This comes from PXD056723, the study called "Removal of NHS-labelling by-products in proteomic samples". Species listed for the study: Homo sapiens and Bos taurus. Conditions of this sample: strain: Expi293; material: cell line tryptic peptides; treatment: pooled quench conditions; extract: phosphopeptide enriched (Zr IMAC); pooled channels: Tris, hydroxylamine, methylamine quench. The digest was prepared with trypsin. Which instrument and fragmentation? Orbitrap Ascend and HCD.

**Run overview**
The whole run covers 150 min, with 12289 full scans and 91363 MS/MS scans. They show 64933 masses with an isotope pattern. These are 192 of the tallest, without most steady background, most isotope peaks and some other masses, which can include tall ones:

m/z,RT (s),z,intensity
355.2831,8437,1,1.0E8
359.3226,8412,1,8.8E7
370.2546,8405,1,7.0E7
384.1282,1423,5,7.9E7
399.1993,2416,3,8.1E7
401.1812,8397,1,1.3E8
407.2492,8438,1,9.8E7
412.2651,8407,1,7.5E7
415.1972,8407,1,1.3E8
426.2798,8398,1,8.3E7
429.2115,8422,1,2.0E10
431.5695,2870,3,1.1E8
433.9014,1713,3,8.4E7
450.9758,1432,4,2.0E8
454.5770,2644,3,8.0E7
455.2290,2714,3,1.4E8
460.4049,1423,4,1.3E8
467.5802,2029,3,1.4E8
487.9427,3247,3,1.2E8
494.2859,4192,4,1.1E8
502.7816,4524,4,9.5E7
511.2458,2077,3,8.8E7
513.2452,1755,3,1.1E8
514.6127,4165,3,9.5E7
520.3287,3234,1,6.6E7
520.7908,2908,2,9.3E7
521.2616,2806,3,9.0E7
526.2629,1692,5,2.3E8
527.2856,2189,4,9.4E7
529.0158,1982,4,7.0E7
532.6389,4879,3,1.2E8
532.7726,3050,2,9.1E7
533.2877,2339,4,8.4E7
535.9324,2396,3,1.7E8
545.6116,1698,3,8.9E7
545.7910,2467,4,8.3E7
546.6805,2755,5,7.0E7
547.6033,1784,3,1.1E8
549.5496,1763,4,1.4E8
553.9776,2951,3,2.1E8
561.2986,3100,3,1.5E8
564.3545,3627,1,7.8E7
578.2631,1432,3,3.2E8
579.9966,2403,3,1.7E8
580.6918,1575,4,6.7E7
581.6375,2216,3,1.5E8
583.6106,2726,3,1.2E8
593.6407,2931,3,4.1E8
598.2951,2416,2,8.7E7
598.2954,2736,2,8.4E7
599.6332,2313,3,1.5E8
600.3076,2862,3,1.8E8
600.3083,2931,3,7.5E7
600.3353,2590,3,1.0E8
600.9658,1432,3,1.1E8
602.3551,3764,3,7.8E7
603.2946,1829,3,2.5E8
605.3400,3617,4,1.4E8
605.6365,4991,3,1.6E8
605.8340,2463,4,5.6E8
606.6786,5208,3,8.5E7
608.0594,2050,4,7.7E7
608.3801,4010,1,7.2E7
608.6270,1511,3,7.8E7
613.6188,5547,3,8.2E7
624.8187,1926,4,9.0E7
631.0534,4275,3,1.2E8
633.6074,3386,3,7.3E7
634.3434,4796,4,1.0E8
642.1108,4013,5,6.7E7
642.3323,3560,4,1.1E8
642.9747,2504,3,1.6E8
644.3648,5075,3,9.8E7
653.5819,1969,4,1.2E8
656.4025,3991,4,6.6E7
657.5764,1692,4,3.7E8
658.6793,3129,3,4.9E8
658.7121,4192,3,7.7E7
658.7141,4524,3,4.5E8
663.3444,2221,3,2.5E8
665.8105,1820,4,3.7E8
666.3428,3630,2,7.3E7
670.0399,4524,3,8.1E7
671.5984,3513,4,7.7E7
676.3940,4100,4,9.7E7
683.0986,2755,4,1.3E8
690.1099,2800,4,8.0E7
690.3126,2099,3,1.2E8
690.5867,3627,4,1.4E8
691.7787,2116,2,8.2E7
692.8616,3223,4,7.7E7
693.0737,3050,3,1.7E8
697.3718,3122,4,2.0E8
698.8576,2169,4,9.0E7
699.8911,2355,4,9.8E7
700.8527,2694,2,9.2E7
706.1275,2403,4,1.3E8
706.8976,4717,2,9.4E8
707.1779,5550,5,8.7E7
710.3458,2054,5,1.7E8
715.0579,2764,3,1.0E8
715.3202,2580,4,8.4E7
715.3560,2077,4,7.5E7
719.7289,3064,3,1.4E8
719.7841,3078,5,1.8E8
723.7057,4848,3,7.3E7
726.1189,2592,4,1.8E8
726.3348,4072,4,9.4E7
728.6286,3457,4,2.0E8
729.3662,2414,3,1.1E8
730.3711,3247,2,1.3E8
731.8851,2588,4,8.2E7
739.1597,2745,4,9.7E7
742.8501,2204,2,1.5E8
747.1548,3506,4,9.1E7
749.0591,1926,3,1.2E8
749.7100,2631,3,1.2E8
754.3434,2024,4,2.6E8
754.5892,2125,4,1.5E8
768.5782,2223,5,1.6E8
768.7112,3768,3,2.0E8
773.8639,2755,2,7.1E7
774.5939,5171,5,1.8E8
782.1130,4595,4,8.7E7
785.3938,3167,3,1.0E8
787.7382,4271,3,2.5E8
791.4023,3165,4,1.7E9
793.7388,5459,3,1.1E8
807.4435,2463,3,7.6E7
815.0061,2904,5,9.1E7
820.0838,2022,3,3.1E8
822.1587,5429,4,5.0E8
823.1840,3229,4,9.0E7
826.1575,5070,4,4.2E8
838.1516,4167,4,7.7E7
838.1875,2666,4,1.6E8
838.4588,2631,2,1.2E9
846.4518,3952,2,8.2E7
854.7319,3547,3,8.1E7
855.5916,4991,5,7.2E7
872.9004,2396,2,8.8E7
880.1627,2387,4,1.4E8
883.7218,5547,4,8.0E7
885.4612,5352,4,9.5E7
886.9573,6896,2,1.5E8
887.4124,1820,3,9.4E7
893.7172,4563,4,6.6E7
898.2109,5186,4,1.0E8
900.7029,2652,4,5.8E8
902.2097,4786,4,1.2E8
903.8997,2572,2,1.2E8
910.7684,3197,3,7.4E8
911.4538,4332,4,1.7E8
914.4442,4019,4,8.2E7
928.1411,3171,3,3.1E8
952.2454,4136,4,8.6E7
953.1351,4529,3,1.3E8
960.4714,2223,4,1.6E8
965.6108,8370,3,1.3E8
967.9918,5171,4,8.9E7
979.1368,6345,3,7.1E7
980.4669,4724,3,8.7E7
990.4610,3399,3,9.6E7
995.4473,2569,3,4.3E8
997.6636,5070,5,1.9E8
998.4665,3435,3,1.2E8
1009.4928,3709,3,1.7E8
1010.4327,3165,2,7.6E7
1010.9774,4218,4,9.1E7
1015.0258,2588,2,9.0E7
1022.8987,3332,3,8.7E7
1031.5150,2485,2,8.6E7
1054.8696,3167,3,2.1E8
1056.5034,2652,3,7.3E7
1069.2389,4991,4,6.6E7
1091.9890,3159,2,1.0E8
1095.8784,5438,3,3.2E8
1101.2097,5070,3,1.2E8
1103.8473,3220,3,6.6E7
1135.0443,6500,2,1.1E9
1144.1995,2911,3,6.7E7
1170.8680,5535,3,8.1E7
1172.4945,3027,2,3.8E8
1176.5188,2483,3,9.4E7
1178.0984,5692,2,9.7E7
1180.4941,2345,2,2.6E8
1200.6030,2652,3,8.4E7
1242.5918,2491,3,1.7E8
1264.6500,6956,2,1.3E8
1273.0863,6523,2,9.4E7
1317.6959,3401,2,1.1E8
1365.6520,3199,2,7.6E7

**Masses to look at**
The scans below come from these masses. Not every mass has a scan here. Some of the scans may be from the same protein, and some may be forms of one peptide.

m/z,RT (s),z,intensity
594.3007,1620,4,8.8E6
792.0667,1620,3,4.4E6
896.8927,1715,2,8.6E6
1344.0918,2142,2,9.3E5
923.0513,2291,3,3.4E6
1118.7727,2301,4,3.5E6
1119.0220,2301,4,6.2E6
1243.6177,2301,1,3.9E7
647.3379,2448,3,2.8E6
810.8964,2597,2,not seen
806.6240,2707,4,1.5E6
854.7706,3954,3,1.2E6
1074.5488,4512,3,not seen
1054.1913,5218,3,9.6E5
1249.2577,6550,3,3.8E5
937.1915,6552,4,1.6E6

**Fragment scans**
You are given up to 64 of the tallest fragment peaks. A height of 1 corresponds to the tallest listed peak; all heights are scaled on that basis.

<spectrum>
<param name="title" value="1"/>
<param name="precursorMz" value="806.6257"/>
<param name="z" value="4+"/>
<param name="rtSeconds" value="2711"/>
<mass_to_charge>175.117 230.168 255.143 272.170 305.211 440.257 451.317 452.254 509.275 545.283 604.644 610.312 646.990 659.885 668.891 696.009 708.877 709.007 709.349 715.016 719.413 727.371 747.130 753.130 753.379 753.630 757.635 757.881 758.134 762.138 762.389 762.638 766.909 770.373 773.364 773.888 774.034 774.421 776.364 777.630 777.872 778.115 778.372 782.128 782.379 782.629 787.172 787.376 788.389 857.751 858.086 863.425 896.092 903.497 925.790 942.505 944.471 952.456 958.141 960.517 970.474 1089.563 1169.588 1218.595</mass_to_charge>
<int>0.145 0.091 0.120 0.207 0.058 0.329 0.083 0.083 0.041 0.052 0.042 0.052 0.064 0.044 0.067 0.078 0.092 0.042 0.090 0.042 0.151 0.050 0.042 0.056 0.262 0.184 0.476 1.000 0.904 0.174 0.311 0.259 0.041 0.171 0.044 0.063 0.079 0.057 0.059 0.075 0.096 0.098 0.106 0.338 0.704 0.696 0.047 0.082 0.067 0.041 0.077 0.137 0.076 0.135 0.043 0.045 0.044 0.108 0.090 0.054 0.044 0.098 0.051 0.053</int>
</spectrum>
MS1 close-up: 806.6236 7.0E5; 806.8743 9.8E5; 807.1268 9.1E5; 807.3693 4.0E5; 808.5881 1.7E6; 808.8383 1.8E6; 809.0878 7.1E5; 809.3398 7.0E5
Possible identities:
1) (+304.21)-MRPVDADEAREPREEPGS(+79.97)PLS(+79.97)PAPR, good
Source protein: MORF4 family associated protein 1 like 2 (MRFAP1L2, B2RBV5)
Fragment annotation: y1 at 175.117; y2-17 at 255.143; y2 at 272.170; intact tag at 305.211; y4 at 440.257; b5^2+ at 452.254; y5-98 at 509.275; b7^2+ at 545.283; b15^3+ at 696.009; y7-98 at 719.413; y14-98^2+ at 776.364; precursor-98^4+ at 782.128; precursor-98^4+ iso1 at 782.379; precursor-98^4+ iso2 at 782.629; b5 at 903.497; b14-17^2+ at 970.474; b7 at 1089.563; b8 at 1218.595

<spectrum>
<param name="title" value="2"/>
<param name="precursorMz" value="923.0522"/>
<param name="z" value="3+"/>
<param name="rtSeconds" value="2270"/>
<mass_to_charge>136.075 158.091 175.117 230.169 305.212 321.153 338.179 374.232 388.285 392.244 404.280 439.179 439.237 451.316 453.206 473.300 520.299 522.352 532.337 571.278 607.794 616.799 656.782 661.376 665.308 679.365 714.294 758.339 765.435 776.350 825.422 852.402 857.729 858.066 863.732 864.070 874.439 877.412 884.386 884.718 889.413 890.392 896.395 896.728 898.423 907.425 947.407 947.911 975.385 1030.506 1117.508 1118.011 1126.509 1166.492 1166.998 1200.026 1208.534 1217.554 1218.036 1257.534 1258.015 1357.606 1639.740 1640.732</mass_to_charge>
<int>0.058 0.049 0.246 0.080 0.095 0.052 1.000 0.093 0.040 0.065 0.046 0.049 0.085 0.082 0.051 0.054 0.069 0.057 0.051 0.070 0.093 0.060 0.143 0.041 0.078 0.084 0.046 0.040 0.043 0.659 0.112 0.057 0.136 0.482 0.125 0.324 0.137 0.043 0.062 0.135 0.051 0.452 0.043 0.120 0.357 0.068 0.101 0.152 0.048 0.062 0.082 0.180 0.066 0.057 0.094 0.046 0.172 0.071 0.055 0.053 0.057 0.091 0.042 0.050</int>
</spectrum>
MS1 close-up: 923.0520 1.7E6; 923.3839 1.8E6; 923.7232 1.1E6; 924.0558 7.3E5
Possible identities:
1) (+304.21)-S(+79.97)VQEGENPDDGVRGS(+79.97)PPEDYR, good
Source protein: RNA-binding protein 34 (RBM34, P42696)
Fragment annotation: Y immonium at 136.075; y1-17 at 158.091; y1 at 175.117; intact tag at 305.212; y2-17 at 321.153; y2 at 338.179; int. PPED at 439.179; y3 at 453.206; b2-98 at 473.300; b2 at 571.278; y11-98^2+ at 607.794; y11^2+ at 656.782; y12-98^2+ at 665.308; y12^2+ at 714.294; y6-18 at 758.339; y6 at 776.350; b13^2+ at 884.386; precursor-98^3+ at 890.392; b15-98^2+ at 947.407; b15-98^2+ iso1 at 947.911; b7-98 at 1030.506; b19-98^2+ at 1166.492; b19-98^2+ iso1 at 1166.998; b10-98 at 1357.606

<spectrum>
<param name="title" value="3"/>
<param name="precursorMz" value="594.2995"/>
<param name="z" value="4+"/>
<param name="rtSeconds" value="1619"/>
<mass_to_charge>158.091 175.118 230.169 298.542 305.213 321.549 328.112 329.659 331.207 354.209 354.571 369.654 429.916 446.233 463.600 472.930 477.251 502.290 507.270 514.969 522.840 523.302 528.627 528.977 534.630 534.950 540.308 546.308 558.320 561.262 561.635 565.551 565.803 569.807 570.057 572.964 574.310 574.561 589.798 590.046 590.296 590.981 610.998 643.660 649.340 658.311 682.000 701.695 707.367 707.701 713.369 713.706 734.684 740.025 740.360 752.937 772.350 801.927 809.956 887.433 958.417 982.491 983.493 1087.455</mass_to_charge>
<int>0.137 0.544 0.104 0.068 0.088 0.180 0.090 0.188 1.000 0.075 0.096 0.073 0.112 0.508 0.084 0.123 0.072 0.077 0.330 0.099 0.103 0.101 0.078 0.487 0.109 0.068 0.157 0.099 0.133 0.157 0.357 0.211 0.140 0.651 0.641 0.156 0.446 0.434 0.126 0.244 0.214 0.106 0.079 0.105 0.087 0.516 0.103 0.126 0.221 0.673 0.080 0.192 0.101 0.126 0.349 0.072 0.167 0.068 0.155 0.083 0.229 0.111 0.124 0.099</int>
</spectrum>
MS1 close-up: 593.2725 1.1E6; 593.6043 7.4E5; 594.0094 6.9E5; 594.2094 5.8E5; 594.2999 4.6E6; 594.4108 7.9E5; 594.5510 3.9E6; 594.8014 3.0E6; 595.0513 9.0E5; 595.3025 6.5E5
Possible identities:
1) (+304.21)-K(+304.21)RS(+79.97)VQEGENPDDGVR, firm
Source protein: RNA-binding protein 34 (RBM34, P42696)
Fragment annotation: y1-17 at 158.091; y1 at 175.118; b2^3+ at 298.542; intact tag at 305.213; int. PDD at 328.112; y6^2+ at 329.659; y3 at 331.207; b3^3+ at 354.209; b5^3+ at 429.916; y4 at 446.233; b6^3+ at 472.930; b8^3+ at 534.950; y5 at 561.262; precursor-98^4+ at 569.807; precursor-98^4+ iso1 at 570.057; b9^3+ at 572.964; precursor-18^4+ at 589.798; precursor-17^4+ at 590.046; precursor-17^4+ iso1 at 590.296; b11^3+ at 643.660; y6 at 658.311; b12^3+ at 682.000; b8-98^2+ at 752.937; y7 at 772.350; b8^2+ at 801.927; b9-98^2+ at 809.956; y9 at 958.417; y10 at 1087.455

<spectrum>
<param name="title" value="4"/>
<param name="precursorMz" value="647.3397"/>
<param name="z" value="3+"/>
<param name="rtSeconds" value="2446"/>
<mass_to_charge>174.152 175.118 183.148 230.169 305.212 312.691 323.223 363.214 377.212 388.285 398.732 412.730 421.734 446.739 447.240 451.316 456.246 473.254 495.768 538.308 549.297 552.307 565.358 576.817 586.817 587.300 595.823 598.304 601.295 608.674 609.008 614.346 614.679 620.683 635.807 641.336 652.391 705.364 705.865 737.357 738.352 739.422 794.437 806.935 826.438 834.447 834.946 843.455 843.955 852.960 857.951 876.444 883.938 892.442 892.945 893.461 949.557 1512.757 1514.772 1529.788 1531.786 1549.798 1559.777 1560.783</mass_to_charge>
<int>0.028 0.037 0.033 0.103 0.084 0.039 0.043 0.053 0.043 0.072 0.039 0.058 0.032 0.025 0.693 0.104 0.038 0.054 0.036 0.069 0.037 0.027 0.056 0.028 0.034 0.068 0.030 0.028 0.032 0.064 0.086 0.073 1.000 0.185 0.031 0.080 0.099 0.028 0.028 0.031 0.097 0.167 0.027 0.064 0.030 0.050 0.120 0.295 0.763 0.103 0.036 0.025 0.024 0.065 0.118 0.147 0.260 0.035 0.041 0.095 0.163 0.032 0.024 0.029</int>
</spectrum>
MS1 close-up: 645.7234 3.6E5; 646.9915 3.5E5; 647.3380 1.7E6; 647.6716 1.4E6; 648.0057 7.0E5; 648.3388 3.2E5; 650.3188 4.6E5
Possible identities:
1) (+304.21)-YREAS(+79.97)PLSSNK(+304.21), firm
Source protein: Zinc finger protein 711 (ZNF711, Q9Y462)
Fragment annotation: intact tag at 305.212; b2^2+ at 312.691; b3^2+ at 377.212; b4^2+ at 412.730; b5-98^2+ at 447.240; y1 at 451.316; b6-98^2+ at 495.768; b7-98^2+ at 552.307; y2 at 565.358; b8-98^2+ at 595.823; b7^2+ at 601.295; precursor-98^3+ at 614.679; b8-18^2+ at 635.807; precursor-18^3+ at 641.336; y3 at 652.391; y4 at 739.422; y6 at 949.557

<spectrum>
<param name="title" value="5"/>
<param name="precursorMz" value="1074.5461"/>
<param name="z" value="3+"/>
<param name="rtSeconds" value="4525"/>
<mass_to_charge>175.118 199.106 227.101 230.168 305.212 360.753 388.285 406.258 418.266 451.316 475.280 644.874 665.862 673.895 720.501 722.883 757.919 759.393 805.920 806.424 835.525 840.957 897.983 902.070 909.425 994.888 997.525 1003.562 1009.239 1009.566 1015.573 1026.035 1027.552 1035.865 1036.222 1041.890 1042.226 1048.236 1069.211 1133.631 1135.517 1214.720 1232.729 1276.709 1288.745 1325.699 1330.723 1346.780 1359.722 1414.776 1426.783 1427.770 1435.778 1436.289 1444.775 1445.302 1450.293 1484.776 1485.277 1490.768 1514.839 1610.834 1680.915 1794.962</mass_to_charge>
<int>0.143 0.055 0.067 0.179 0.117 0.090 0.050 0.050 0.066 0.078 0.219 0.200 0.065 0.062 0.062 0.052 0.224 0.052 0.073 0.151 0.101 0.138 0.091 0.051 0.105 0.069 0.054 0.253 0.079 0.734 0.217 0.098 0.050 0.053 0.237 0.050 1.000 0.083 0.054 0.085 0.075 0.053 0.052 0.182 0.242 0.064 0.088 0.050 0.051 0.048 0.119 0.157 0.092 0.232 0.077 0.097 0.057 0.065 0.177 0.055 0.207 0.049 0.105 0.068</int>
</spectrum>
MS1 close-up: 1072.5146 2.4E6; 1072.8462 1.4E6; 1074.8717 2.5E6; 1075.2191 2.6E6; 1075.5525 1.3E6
Possible identities:
1) (+304.21)-THQC(+57.02)PHC(+57.02)DHK(+304.21)STNSSDLK(+304.21)R isolated at M+1, tentative
Source protein: Zinc finger protein 711 (ZNF711, Q9Y462), if the peptide is right
Fragment annotation: y1 at 175.118; intact tag at 305.212; y3^2+ at 360.753; b1 at 406.258; y4^2+ at 418.266; y3 at 720.501; y4 at 835.525

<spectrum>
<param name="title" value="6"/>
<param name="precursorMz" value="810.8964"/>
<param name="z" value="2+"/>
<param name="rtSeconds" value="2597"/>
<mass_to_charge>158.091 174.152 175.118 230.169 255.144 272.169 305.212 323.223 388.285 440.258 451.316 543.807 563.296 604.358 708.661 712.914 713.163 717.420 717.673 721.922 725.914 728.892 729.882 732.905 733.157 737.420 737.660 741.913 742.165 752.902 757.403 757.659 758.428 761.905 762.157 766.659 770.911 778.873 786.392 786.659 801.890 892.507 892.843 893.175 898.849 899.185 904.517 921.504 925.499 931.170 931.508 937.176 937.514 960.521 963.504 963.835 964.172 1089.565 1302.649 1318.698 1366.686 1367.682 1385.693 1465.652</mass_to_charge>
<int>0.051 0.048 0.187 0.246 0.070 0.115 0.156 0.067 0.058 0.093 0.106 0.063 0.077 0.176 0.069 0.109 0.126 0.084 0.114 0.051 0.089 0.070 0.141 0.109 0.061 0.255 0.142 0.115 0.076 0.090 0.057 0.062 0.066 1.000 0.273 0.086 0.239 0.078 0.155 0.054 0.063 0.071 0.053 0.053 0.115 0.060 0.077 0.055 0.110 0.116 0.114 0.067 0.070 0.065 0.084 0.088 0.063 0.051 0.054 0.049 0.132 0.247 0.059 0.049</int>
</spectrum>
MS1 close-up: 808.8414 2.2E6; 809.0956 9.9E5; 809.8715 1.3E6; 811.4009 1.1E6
Compared with scan 1, this peptide measures about 1602.70 Da lighter. Recurring here: that scan's y1, y2 and y4.
Possible identities:
1) (+304.21)-EEPGS(+79.97)PLSPAPR, firm
Source protein: MORF4 family associated protein 1 like 2 (MRFAP1L2, B2RBV5)
Fragment annotation: y1-17 at 158.091; y1 at 175.118; y2-17 at 255.144; y2 at 272.169; intact tag at 305.212; y4 at 440.258; b2 at 563.296; y7 at 737.420; precursor-98^2+ at 761.905; b5-98 at 786.392; precursor-18^2+ at 801.890; y10-98 at 960.521; y11-98 at 1089.565

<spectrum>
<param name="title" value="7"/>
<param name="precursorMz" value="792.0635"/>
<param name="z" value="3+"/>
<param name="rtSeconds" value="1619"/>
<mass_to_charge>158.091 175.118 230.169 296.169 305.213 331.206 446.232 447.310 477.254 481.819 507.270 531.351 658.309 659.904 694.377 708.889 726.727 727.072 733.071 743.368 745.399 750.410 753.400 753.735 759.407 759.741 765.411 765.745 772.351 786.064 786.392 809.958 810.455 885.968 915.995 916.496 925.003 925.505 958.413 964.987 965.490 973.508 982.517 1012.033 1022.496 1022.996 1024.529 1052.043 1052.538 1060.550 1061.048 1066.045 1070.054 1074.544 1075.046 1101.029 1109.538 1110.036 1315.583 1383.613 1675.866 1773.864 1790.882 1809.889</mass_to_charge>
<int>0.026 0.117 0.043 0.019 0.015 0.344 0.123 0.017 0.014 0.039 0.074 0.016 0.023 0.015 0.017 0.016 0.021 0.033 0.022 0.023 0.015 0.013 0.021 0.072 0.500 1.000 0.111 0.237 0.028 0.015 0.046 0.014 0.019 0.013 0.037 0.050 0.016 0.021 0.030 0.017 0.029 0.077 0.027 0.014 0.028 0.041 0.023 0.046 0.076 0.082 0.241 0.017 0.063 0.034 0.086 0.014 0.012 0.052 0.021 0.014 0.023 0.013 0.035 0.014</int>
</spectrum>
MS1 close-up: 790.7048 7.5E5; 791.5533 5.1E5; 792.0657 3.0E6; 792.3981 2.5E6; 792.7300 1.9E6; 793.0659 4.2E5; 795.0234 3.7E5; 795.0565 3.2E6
Same neutral mass as scan 3, in a different charge state and at about the same time. The peaks in common include scan 3's y1, y3, y4, y6, y7 and y9.
Possible identities:
1) (+304.21)-K(+304.21)RS(+79.97)VQEGENPDDGVR, firm
Source protein: RNA-binding protein 34 (RBM34, P42696)
Fragment annotation: y1-17 at 158.091; y1 at 175.118; intact tag at 305.213; y3 at 331.206; y4 at 446.232; b2^2+ at 447.310; b3-98^2+ at 481.819; b4-98^2+ at 531.351; y6 at 658.309; b6-98^2+ at 659.904; b6^2+ at 708.889; precursor-98^3+ at 759.407; precursor-98^3+ iso1 at 759.741; y7 at 772.351; precursor-18^3+ at 786.064; precursor-17^3+ at 786.392; b9-98^2+ at 809.958; b9-98^2+ iso1 at 810.455; b11-98^2+ at 915.995; b11-98^2+ iso1 at 916.496; y9 at 958.413; b11^2+ at 964.987; b11^2+ iso1 at 965.490; b12-98^2+ at 973.508; b12^2+ at 1022.496; b12^2+ iso1 at 1022.996; y13-98 at 1383.613

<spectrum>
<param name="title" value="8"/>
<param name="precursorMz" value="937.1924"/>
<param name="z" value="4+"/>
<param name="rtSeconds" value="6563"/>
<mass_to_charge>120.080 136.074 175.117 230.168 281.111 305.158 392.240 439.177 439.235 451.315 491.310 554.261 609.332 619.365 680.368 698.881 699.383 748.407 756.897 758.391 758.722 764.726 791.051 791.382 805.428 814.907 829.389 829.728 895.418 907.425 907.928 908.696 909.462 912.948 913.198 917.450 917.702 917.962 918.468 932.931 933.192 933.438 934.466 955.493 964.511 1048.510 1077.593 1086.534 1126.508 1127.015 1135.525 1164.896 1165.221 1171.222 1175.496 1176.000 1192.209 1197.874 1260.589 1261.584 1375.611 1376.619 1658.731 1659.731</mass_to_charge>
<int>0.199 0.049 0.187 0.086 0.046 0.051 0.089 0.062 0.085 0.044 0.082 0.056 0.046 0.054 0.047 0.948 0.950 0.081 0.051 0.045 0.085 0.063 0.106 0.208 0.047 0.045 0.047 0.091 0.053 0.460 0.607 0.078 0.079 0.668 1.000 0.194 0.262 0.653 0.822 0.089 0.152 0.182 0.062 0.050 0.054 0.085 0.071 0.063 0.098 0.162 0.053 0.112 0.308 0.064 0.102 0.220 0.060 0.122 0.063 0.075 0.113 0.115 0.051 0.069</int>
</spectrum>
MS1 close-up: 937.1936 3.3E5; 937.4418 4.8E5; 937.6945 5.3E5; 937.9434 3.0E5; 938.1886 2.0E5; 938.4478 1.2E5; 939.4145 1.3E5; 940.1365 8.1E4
Possible identities:
1) (+304.21)-SVQEGENPDDGVRGS(+79.97)PPEDYRLGQVASSLFR, firm
Source protein: RNA-binding protein 34 (RBM34, P42696)
Fragment annotation: F immonium at 120.080; Y immonium at 136.074; y1 at 175.117; y2-17 at 305.158; b1 at 392.240; int. PPED at 439.177; b2 at 491.310; y5 at 609.332; b3 at 619.365; y6 at 680.368; y12^2+ at 698.881; y12^2+ iso1 at 699.383; b4 at 748.407; y21^3+ at 791.051; y21^3+ iso1 at 791.382; b5 at 805.428; y22^3+ at 829.389; y22^3+ iso1 at 829.728; b15-98^2+ at 907.425; b15-98^2+ iso1 at 907.928; y16-17^2+ at 909.462; b6-17 at 917.450; y16^2+ at 917.962; y16^2+ iso1 at 918.468; precursor-17^4+ at 932.931; b6 at 934.466; y9 at 964.511; b7 at 1048.510; y10 at 1077.593; b19-98^2+ at 1126.508; b19-98^2+ iso1 at 1127.015; b19^2+ at 1175.496; b19^2+ iso1 at 1176.000; b9 at 1260.589; b9 iso1 at 1261.584; b10 at 1375.611; b10 iso1 at 1376.619

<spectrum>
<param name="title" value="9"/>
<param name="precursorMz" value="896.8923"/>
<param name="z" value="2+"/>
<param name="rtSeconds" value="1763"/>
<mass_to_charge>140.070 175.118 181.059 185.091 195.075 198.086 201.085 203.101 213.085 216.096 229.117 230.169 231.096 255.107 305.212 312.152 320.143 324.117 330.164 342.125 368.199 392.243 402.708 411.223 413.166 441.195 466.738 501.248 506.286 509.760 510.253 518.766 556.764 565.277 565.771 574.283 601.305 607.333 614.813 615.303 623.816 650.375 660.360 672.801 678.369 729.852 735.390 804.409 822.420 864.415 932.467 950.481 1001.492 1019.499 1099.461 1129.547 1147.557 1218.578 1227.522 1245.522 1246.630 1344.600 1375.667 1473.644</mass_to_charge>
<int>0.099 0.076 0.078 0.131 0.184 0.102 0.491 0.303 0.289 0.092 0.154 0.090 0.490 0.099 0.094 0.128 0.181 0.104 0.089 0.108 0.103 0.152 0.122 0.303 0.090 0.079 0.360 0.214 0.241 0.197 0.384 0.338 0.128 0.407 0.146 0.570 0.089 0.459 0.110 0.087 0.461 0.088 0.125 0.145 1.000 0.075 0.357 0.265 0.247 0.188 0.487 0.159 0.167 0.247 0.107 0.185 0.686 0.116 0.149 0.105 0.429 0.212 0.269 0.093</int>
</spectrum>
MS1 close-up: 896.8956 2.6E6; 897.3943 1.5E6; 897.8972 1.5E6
Possible identities:
1) (+304.21)-SNTAGS(+79.97)QSQVETEA, tentative
2) (+304.21)-SNTAGSQS(+79.97)QVETEA, tentative
The fragments leave the site open.
Source protein: Peptidyl-prolyl cis-trans isomerase FKBP4 (FKBP4, Q02790)
Fragment annotation under the best match: int. NT-18 at 198.086; y2-18 at 201.085; int. ET-28 at 203.101; int. ET-18 at 213.085; int. NT at 216.096; int. VE at 229.117; int. ET at 231.096; intact tag at 305.212; int. VET-18 at 312.152; y3 at 320.143; int. VET at 330.164; b1 at 392.243; b2 at 506.286; b3 at 607.333; a4 at 650.375; b4-18 at 660.360; b4 at 678.369; b5 at 735.390; b6-98 at 804.409; b7-98 at 932.467; b8-98 at 1019.499; b8-18 at 1099.461; b9-98 at 1147.557; b9-18 at 1227.522; b10-98 at 1246.630; b10 at 1344.600; b11-98 at 1375.667; b11 at 1473.644

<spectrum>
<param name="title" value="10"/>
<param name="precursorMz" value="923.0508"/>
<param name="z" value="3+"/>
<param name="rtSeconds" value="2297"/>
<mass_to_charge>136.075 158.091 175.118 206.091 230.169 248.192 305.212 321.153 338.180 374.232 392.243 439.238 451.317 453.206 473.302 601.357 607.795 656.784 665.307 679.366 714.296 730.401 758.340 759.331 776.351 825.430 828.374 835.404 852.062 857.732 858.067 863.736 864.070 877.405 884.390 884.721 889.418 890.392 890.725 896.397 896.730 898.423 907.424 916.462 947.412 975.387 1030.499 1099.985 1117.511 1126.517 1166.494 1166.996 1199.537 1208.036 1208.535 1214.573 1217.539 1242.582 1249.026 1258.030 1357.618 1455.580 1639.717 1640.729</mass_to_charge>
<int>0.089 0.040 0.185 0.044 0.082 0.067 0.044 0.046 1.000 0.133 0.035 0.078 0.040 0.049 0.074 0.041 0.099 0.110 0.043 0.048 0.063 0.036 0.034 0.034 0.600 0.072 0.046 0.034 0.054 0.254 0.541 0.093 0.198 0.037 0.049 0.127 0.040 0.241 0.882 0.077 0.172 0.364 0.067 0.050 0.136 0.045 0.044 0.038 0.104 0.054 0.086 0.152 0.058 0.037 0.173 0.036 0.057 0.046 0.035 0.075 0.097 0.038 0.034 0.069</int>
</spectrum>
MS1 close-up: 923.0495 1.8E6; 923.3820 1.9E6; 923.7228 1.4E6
The same precursor as scan 2 and at about the same time. Recurring here: scan 2's b13^2+, y1, y2, y3, y6, y11^2+ and y12^2+.
Possible identities:
1) (+304.21)-S(+79.97)VQEGENPDDGVRGS(+79.97)PPEDYR, firm
Source protein: RNA-binding protein 34 (RBM34, P42696)
Fragment annotation: Y immonium at 136.075; y1-17 at 158.091; y1 at 175.118; intact tag at 305.212; y2-17 at 321.153; y2 at 338.180; y3 at 453.206; b2-98 at 473.302; b3-98 at 601.357; y11-98^2+ at 607.795; y11^2+ at 656.784; y12-98^2+ at 665.307; y12^2+ at 714.296; b4-98 at 730.401; y6-18 at 758.340; y6-17 at 759.331; y6 at 776.351; b4 at 828.374; b13-98^2+ at 835.404; b13^2+ at 884.390; precursor-98^3+ at 890.392; b6-98 at 916.462; b15-98^2+ at 947.412; b7-98 at 1030.499; b19-98^2+ at 1166.494; b19-98^2+ iso1 at 1166.996; y11-98 at 1214.573; b9-98 at 1242.582; b10-98 at 1357.618; b10 at 1455.580

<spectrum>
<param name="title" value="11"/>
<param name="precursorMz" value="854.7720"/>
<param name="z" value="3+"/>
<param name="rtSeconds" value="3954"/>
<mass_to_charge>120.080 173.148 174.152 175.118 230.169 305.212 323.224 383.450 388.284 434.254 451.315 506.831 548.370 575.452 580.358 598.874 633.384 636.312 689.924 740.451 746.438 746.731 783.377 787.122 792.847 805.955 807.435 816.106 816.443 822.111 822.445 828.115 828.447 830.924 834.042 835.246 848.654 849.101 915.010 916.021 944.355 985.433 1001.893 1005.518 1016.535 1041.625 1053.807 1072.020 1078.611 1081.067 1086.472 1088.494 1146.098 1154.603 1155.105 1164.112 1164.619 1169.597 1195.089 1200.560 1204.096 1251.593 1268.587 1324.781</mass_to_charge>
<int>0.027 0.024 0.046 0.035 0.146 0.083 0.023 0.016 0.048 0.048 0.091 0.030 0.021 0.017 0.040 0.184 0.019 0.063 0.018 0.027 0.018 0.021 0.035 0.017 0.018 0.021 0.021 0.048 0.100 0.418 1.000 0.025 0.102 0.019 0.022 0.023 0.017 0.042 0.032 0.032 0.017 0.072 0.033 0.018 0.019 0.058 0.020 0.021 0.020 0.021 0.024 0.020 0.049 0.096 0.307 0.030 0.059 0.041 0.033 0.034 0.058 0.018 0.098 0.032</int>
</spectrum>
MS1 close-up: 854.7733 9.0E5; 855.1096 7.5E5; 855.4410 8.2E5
Possible identities:
1) (+304.21)-ESDFSDTLS(+79.97)PSK(+304.21)EK(+304.21), firm
Source protein: Sarcolemmal membrane-associated protein (SLMAP, Q14BN4)
Fragment annotation: F immonium at 120.080; intact tag at 305.212; b1 at 434.254; y1 at 451.315; y3^2+ at 506.831; y2 at 580.358; y5^2+ at 598.874; y6-98^2+ at 633.384; b3 at 636.312; y7-98^2+ at 689.924; y8-98^2+ at 740.451; b4 at 783.377; precursor-98^3+ at 822.111; precursor-98^3+ iso1 at 822.445; precursor-17^3+ at 849.101; y11-98^2+ at 915.010; b6 at 985.433; b7 at 1086.472; b9-98 at 1268.587

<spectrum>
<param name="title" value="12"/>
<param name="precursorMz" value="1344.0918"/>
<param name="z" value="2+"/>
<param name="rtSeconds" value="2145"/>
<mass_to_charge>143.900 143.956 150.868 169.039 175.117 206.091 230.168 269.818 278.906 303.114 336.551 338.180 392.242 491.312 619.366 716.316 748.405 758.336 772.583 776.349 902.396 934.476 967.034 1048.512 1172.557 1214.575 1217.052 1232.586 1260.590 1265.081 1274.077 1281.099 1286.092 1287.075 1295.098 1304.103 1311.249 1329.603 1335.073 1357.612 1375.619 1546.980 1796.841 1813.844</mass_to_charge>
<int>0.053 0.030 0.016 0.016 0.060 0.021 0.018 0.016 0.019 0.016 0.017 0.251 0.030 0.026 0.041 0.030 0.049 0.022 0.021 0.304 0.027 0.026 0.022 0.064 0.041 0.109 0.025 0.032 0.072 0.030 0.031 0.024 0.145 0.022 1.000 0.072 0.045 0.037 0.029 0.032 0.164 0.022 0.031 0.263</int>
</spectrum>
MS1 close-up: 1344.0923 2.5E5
Relative to scan 10, the neutral mass is about 79.96 Da lighter. The peaks in common include that scan's y1, y2 and y6. Shifted by that mass: scan 10's b4 to 748.405, b10 to 1375.619.
Possible identities:
1) (+304.21)-SVQEGENPDDGVRGS(+79.97)PPEDYR, firm
Source protein: RNA-binding protein 34 (RBM34, P42696)
Fragment annotation: y1 at 175.117; y2 at 338.180; b1 at 392.242; b2 at 491.312; b3 at 619.366; b4 at 748.405; y6-18 at 758.336; y6 at 776.349; y8-98 at 902.396; b6 at 934.476; b7 at 1048.512; y11-98 at 1214.575; b9 at 1260.590; precursor-98^2+ at 1295.098; y12-98 at 1329.603; precursor-18^2+ at 1335.073; b10-18 at 1357.612; b10 at 1375.619; b15-98 at 1813.844

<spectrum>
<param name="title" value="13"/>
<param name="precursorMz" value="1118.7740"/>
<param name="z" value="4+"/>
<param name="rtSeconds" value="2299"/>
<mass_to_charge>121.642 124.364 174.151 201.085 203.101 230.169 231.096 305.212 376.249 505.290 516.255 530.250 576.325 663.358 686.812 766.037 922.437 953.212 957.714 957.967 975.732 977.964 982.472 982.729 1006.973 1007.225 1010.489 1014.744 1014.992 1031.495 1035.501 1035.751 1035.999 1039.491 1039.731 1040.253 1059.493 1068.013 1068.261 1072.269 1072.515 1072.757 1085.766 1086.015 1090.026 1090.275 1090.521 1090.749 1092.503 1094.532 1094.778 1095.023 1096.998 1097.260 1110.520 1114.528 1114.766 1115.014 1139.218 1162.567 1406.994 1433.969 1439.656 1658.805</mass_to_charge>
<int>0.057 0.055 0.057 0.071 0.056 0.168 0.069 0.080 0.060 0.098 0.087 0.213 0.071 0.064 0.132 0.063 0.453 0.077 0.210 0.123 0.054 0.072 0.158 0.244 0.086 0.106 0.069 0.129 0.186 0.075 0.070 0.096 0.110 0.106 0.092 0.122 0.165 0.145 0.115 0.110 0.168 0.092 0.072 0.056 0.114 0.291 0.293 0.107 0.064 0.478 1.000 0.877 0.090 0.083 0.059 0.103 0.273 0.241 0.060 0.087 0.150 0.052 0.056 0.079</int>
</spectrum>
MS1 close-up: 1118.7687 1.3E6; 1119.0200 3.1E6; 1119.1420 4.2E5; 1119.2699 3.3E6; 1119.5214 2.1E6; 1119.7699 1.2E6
Possible identities:
1) (+304.21)-AEASSGDHPTDTEMK(+304.21)EEQK(+304.21)SNTAGSQS(+79.97)QVETEA, speculative
2) (+304.21)-AEASSGDHPTDTEMK(+304.21)EEQK(+304.21)SNTAGS(+79.97)QSQVETEA, speculative
3) (+304.21)-AEASSGDHPTDTEMK(+304.21)EEQK(+304.21)S(+79.97)NTAGSQSQVETEA, speculative
4) (+304.21)-AEASSGDHPTDTEMK(+304.21)EEQK(+304.21)SNTAGSQSQVET(+79.97)EA, speculative
The fragments leave the site open.
Source protein: Peptidyl-prolyl cis-trans isomerase FKBP4 (FKBP4, Q02790), if the peptide is right
Fragment annotation under the best match: y2-18 at 201.085; intact tag at 305.212; b1 at 376.249; b2 at 505.290; b8^2+ at 530.250; b3 at 576.325; b4 at 663.358; b11^2+ at 686.812; b7 at 922.437; a8 at 1031.495; b8 at 1059.493

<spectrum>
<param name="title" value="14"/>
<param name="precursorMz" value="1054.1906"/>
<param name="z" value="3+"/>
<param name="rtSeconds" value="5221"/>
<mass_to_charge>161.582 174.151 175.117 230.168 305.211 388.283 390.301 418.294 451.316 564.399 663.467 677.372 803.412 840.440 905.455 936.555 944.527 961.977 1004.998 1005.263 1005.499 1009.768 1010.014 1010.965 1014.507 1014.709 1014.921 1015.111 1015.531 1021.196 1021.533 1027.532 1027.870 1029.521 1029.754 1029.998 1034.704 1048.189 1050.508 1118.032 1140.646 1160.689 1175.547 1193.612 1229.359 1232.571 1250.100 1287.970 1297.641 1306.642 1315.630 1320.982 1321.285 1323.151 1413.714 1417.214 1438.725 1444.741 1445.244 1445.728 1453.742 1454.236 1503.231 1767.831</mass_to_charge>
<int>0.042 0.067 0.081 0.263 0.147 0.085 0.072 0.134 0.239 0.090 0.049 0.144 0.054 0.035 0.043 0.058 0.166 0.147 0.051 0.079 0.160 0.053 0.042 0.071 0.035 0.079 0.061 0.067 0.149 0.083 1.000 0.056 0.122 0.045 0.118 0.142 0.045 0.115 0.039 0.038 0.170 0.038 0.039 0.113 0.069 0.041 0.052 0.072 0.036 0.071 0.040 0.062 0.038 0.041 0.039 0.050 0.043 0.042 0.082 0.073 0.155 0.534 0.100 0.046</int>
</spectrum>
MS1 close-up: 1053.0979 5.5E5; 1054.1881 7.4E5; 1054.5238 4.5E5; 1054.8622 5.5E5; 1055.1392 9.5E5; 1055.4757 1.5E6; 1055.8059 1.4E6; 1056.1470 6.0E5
Possible identities:
1) (+304.21)-IGSDGS(+79.97)QEDAK(+304.21)EDGFGSEVIK(+304.21), good
Source protein: Zinc finger protein 711 (ZNF711, Q9Y462)
Fragment annotation: intact tag at 305.211; a1 at 390.301; b1 at 418.294; y1 at 451.316; y2 at 564.399; y3 at 663.467; b4 at 677.372; b6-98 at 803.412; y6 at 936.555; y12^2+ at 944.527; b13-98^2+ at 961.977; b13^2+ at 1010.965; precursor-98^3+ at 1021.533; precursor-18^3+ at 1048.189; y8 at 1140.646; b9-98 at 1175.547; y17-98^2+ at 1193.612; b19-98^2+ at 1250.100; b20-98^2+ at 1306.642; y20-98^2+ at 1323.151

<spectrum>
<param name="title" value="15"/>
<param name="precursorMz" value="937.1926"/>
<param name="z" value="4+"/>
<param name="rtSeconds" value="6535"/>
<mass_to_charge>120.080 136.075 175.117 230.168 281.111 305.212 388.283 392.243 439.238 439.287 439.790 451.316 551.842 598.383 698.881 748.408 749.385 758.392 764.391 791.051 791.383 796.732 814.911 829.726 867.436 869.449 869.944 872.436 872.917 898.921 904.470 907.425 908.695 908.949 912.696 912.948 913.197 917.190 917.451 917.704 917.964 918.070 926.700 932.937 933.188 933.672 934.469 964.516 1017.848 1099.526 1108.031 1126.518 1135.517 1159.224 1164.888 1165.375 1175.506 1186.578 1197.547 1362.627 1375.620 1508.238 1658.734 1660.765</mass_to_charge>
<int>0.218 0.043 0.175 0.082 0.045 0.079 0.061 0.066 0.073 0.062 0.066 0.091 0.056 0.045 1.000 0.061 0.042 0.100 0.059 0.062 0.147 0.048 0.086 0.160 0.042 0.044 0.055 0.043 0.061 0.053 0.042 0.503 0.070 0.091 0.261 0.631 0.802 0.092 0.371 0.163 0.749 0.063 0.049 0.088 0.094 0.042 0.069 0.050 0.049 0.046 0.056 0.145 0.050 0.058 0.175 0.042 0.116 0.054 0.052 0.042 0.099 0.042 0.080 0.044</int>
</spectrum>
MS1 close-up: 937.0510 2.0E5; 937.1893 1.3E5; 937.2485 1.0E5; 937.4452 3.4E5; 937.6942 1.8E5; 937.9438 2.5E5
Same precursor as scan 8 and at about the same time. Recurring here: scan 8's b6, b10, b19^2+, y1, y9, y12^2+, y16^2+ and y21^3+.
Possible identities:
1) (+304.21)-SVQEGENPDDGVRGS(+79.97)PPEDYRLGQVASSLFR, good
Source protein: RNA-binding protein 34 (RBM34, P42696)
Fragment annotation: F immonium at 120.080; Y immonium at 136.075; y1 at 175.117; intact tag at 305.212; b1 at 392.243; y12^2+ at 698.881; b4 at 748.408; y21^3+ at 791.051; y21^3+ iso1 at 791.383; y15^2+ at 869.449; y15^2+ iso1 at 869.944; b14^2+ at 872.917; b15-98^2+ at 907.425; y16-18^2+ at 908.949; precursor-98^4+ at 912.696; precursor-98^4+ iso1 at 912.948; precursor-98^4+ iso2 at 913.197; b6-17 at 917.451; y16^2+ at 917.964; precursor-17^4+ at 932.937; precursor-17^4+ iso1 at 933.188; b6 at 934.469; y9 at 964.516; y19-17^2+ at 1099.526; y19^2+ at 1108.031; b19-98^2+ at 1126.518; b19^2+ at 1175.506; b10 at 1375.620

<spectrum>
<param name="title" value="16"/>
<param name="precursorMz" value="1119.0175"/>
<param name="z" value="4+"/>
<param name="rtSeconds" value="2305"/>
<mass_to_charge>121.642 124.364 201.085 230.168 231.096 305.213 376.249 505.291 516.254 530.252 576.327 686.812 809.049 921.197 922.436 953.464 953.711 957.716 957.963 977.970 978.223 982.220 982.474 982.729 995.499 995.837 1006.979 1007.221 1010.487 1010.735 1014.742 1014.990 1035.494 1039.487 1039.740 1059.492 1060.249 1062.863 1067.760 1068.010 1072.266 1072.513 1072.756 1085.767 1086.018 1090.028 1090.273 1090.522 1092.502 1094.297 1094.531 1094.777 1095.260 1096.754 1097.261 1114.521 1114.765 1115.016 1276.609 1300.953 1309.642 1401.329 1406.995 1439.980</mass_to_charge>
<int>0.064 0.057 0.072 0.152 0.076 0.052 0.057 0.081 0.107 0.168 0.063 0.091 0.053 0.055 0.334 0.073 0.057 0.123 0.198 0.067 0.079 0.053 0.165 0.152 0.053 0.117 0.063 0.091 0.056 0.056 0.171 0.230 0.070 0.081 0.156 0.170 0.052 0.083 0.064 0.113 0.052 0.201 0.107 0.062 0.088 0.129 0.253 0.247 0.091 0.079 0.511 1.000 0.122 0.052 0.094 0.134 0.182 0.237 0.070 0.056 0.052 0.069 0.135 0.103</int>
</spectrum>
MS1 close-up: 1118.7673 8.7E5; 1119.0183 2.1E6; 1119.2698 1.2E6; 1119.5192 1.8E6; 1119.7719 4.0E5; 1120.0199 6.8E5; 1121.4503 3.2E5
Possible identities:
1) (+304.21)-AEASSGDHPTDTEMK(+304.21)EEQK(+304.21)SNTAGSQS(+79.97)QVETEA isolated at M+1, speculative
2) (+304.21)-AEASSGDHPTDTEMK(+304.21)EEQK(+304.21)SNTAGS(+79.97)QSQVETEA isolated at M+1, speculative
3) (+304.21)-AEASSGDHPTDTEMK(+304.21)EEQK(+304.21)S(+79.97)NTAGSQSQVETEA isolated at M+1, speculative
4) (+304.21)-AEASSGDHPTDTEMK(+304.21)EEQK(+304.21)SNTAGSQSQVET(+79.97)EA isolated at M+1, speculative
The fragments leave the site open.
Source protein: Peptidyl-prolyl cis-trans isomerase FKBP4 (FKBP4, Q02790), if the peptide is right
Fragment annotation under the best match: y2-18 at 201.085; intact tag at 305.213; b1 at 376.249; b2 at 505.291; b8^2+ at 530.252; b3 at 576.327; b11^2+ at 686.812; b7 at 922.436; b19^3+ at 995.499; b19^3+ iso1 at 995.837; b8 at 1059.492; precursor-17^4+ at 1114.521; precursor-17^4+ iso1 at 1114.765; precursor-17^4+ iso2 at 1115.016; b18^2+ at 1276.609

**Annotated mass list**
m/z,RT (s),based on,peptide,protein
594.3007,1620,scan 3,(+304.21)-K(+304.21)RS(+79.97)VQEGENPDDGVR,RBM34
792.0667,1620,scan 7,(+304.21)-K(+304.21)RS(+79.97)VQEGENPDDGVR,RBM34
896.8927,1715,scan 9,(+304.21)-SNTAGS(+79.97)QSQVETEA (site uncertain),FKBP4
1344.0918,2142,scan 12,(+304.21)-SVQEGENPDDGVRGS(+79.97)PPEDYR,RBM34
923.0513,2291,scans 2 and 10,(+304.21)-S(+79.97)VQEGENPDDGVRGS(+79.97)PPEDYR,RBM34
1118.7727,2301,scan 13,(+304.21)-AEASSGDHPTDTEMK(+304.21)EEQK(+304.21)SNTAGSQS(+79.97)QVETEA (only a guess),"FKBP4, if the peptide is right"
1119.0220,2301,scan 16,(+304.21)-AEASSGDHPTDTEMK(+304.21)EEQK(+304.21)SNTAGSQS(+79.97)QVETEA isolated at M+1 (only a guess),"FKBP4, if the peptide is right"
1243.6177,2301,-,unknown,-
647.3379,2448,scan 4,(+304.21)-YREAS(+79.97)PLSSNK(+304.21),ZNF711
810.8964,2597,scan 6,(+304.21)-EEPGS(+79.97)PLSPAPR,MRFAP1L2
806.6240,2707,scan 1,(+304.21)-MRPVDADEAREPREEPGS(+79.97)PLS(+79.97)PAPR,MRFAP1L2
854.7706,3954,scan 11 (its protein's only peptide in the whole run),(+304.21)-ESDFSDTLS(+79.97)PSK(+304.21)EK(+304.21),SLMAP (rests on one peptide)
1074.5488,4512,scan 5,(+304.21)-THQC(+57.02)PHC(+57.02)DHK(+304.21)STNSSDLK(+304.21)R isolated at M+1 (uncertain),"ZNF711, if the peptide is right"
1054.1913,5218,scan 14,(+304.21)-IGSDGS(+79.97)QEDAK(+304.21)EDGFGSEVIK(+304.21),ZNF711
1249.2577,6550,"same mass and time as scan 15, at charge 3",(+304.21)-SVQEGENPDDGVRGS(+79.97)PPEDYRLGQVASSLFR,RBM34
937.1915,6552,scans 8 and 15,(+304.21)-SVQEGENPDDGVRGS(+79.97)PPEDYRLGQVASSLFR,RBM34

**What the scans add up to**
- Scans 1 and 6: 2 peptides of MORF4 family associated protein 1 like 2 (MRFAP1L2, B2RBV5). These scans cover residues 1-25 of its 119 residues.
- Scans 2, 3, 7, 8, 10, 12 and 15: 3 peptides of RNA-binding protein 34 (RBM34, P42696). These scans cover residues 12-44 of its 430 residues.
- Scans 4 and 14: 2 peptides of Zinc finger protein 711 (ZNF711, Q9Y462). These scans cover residues 225-245 and 455-465 of its 761 residues. Scan 5 may belong here too.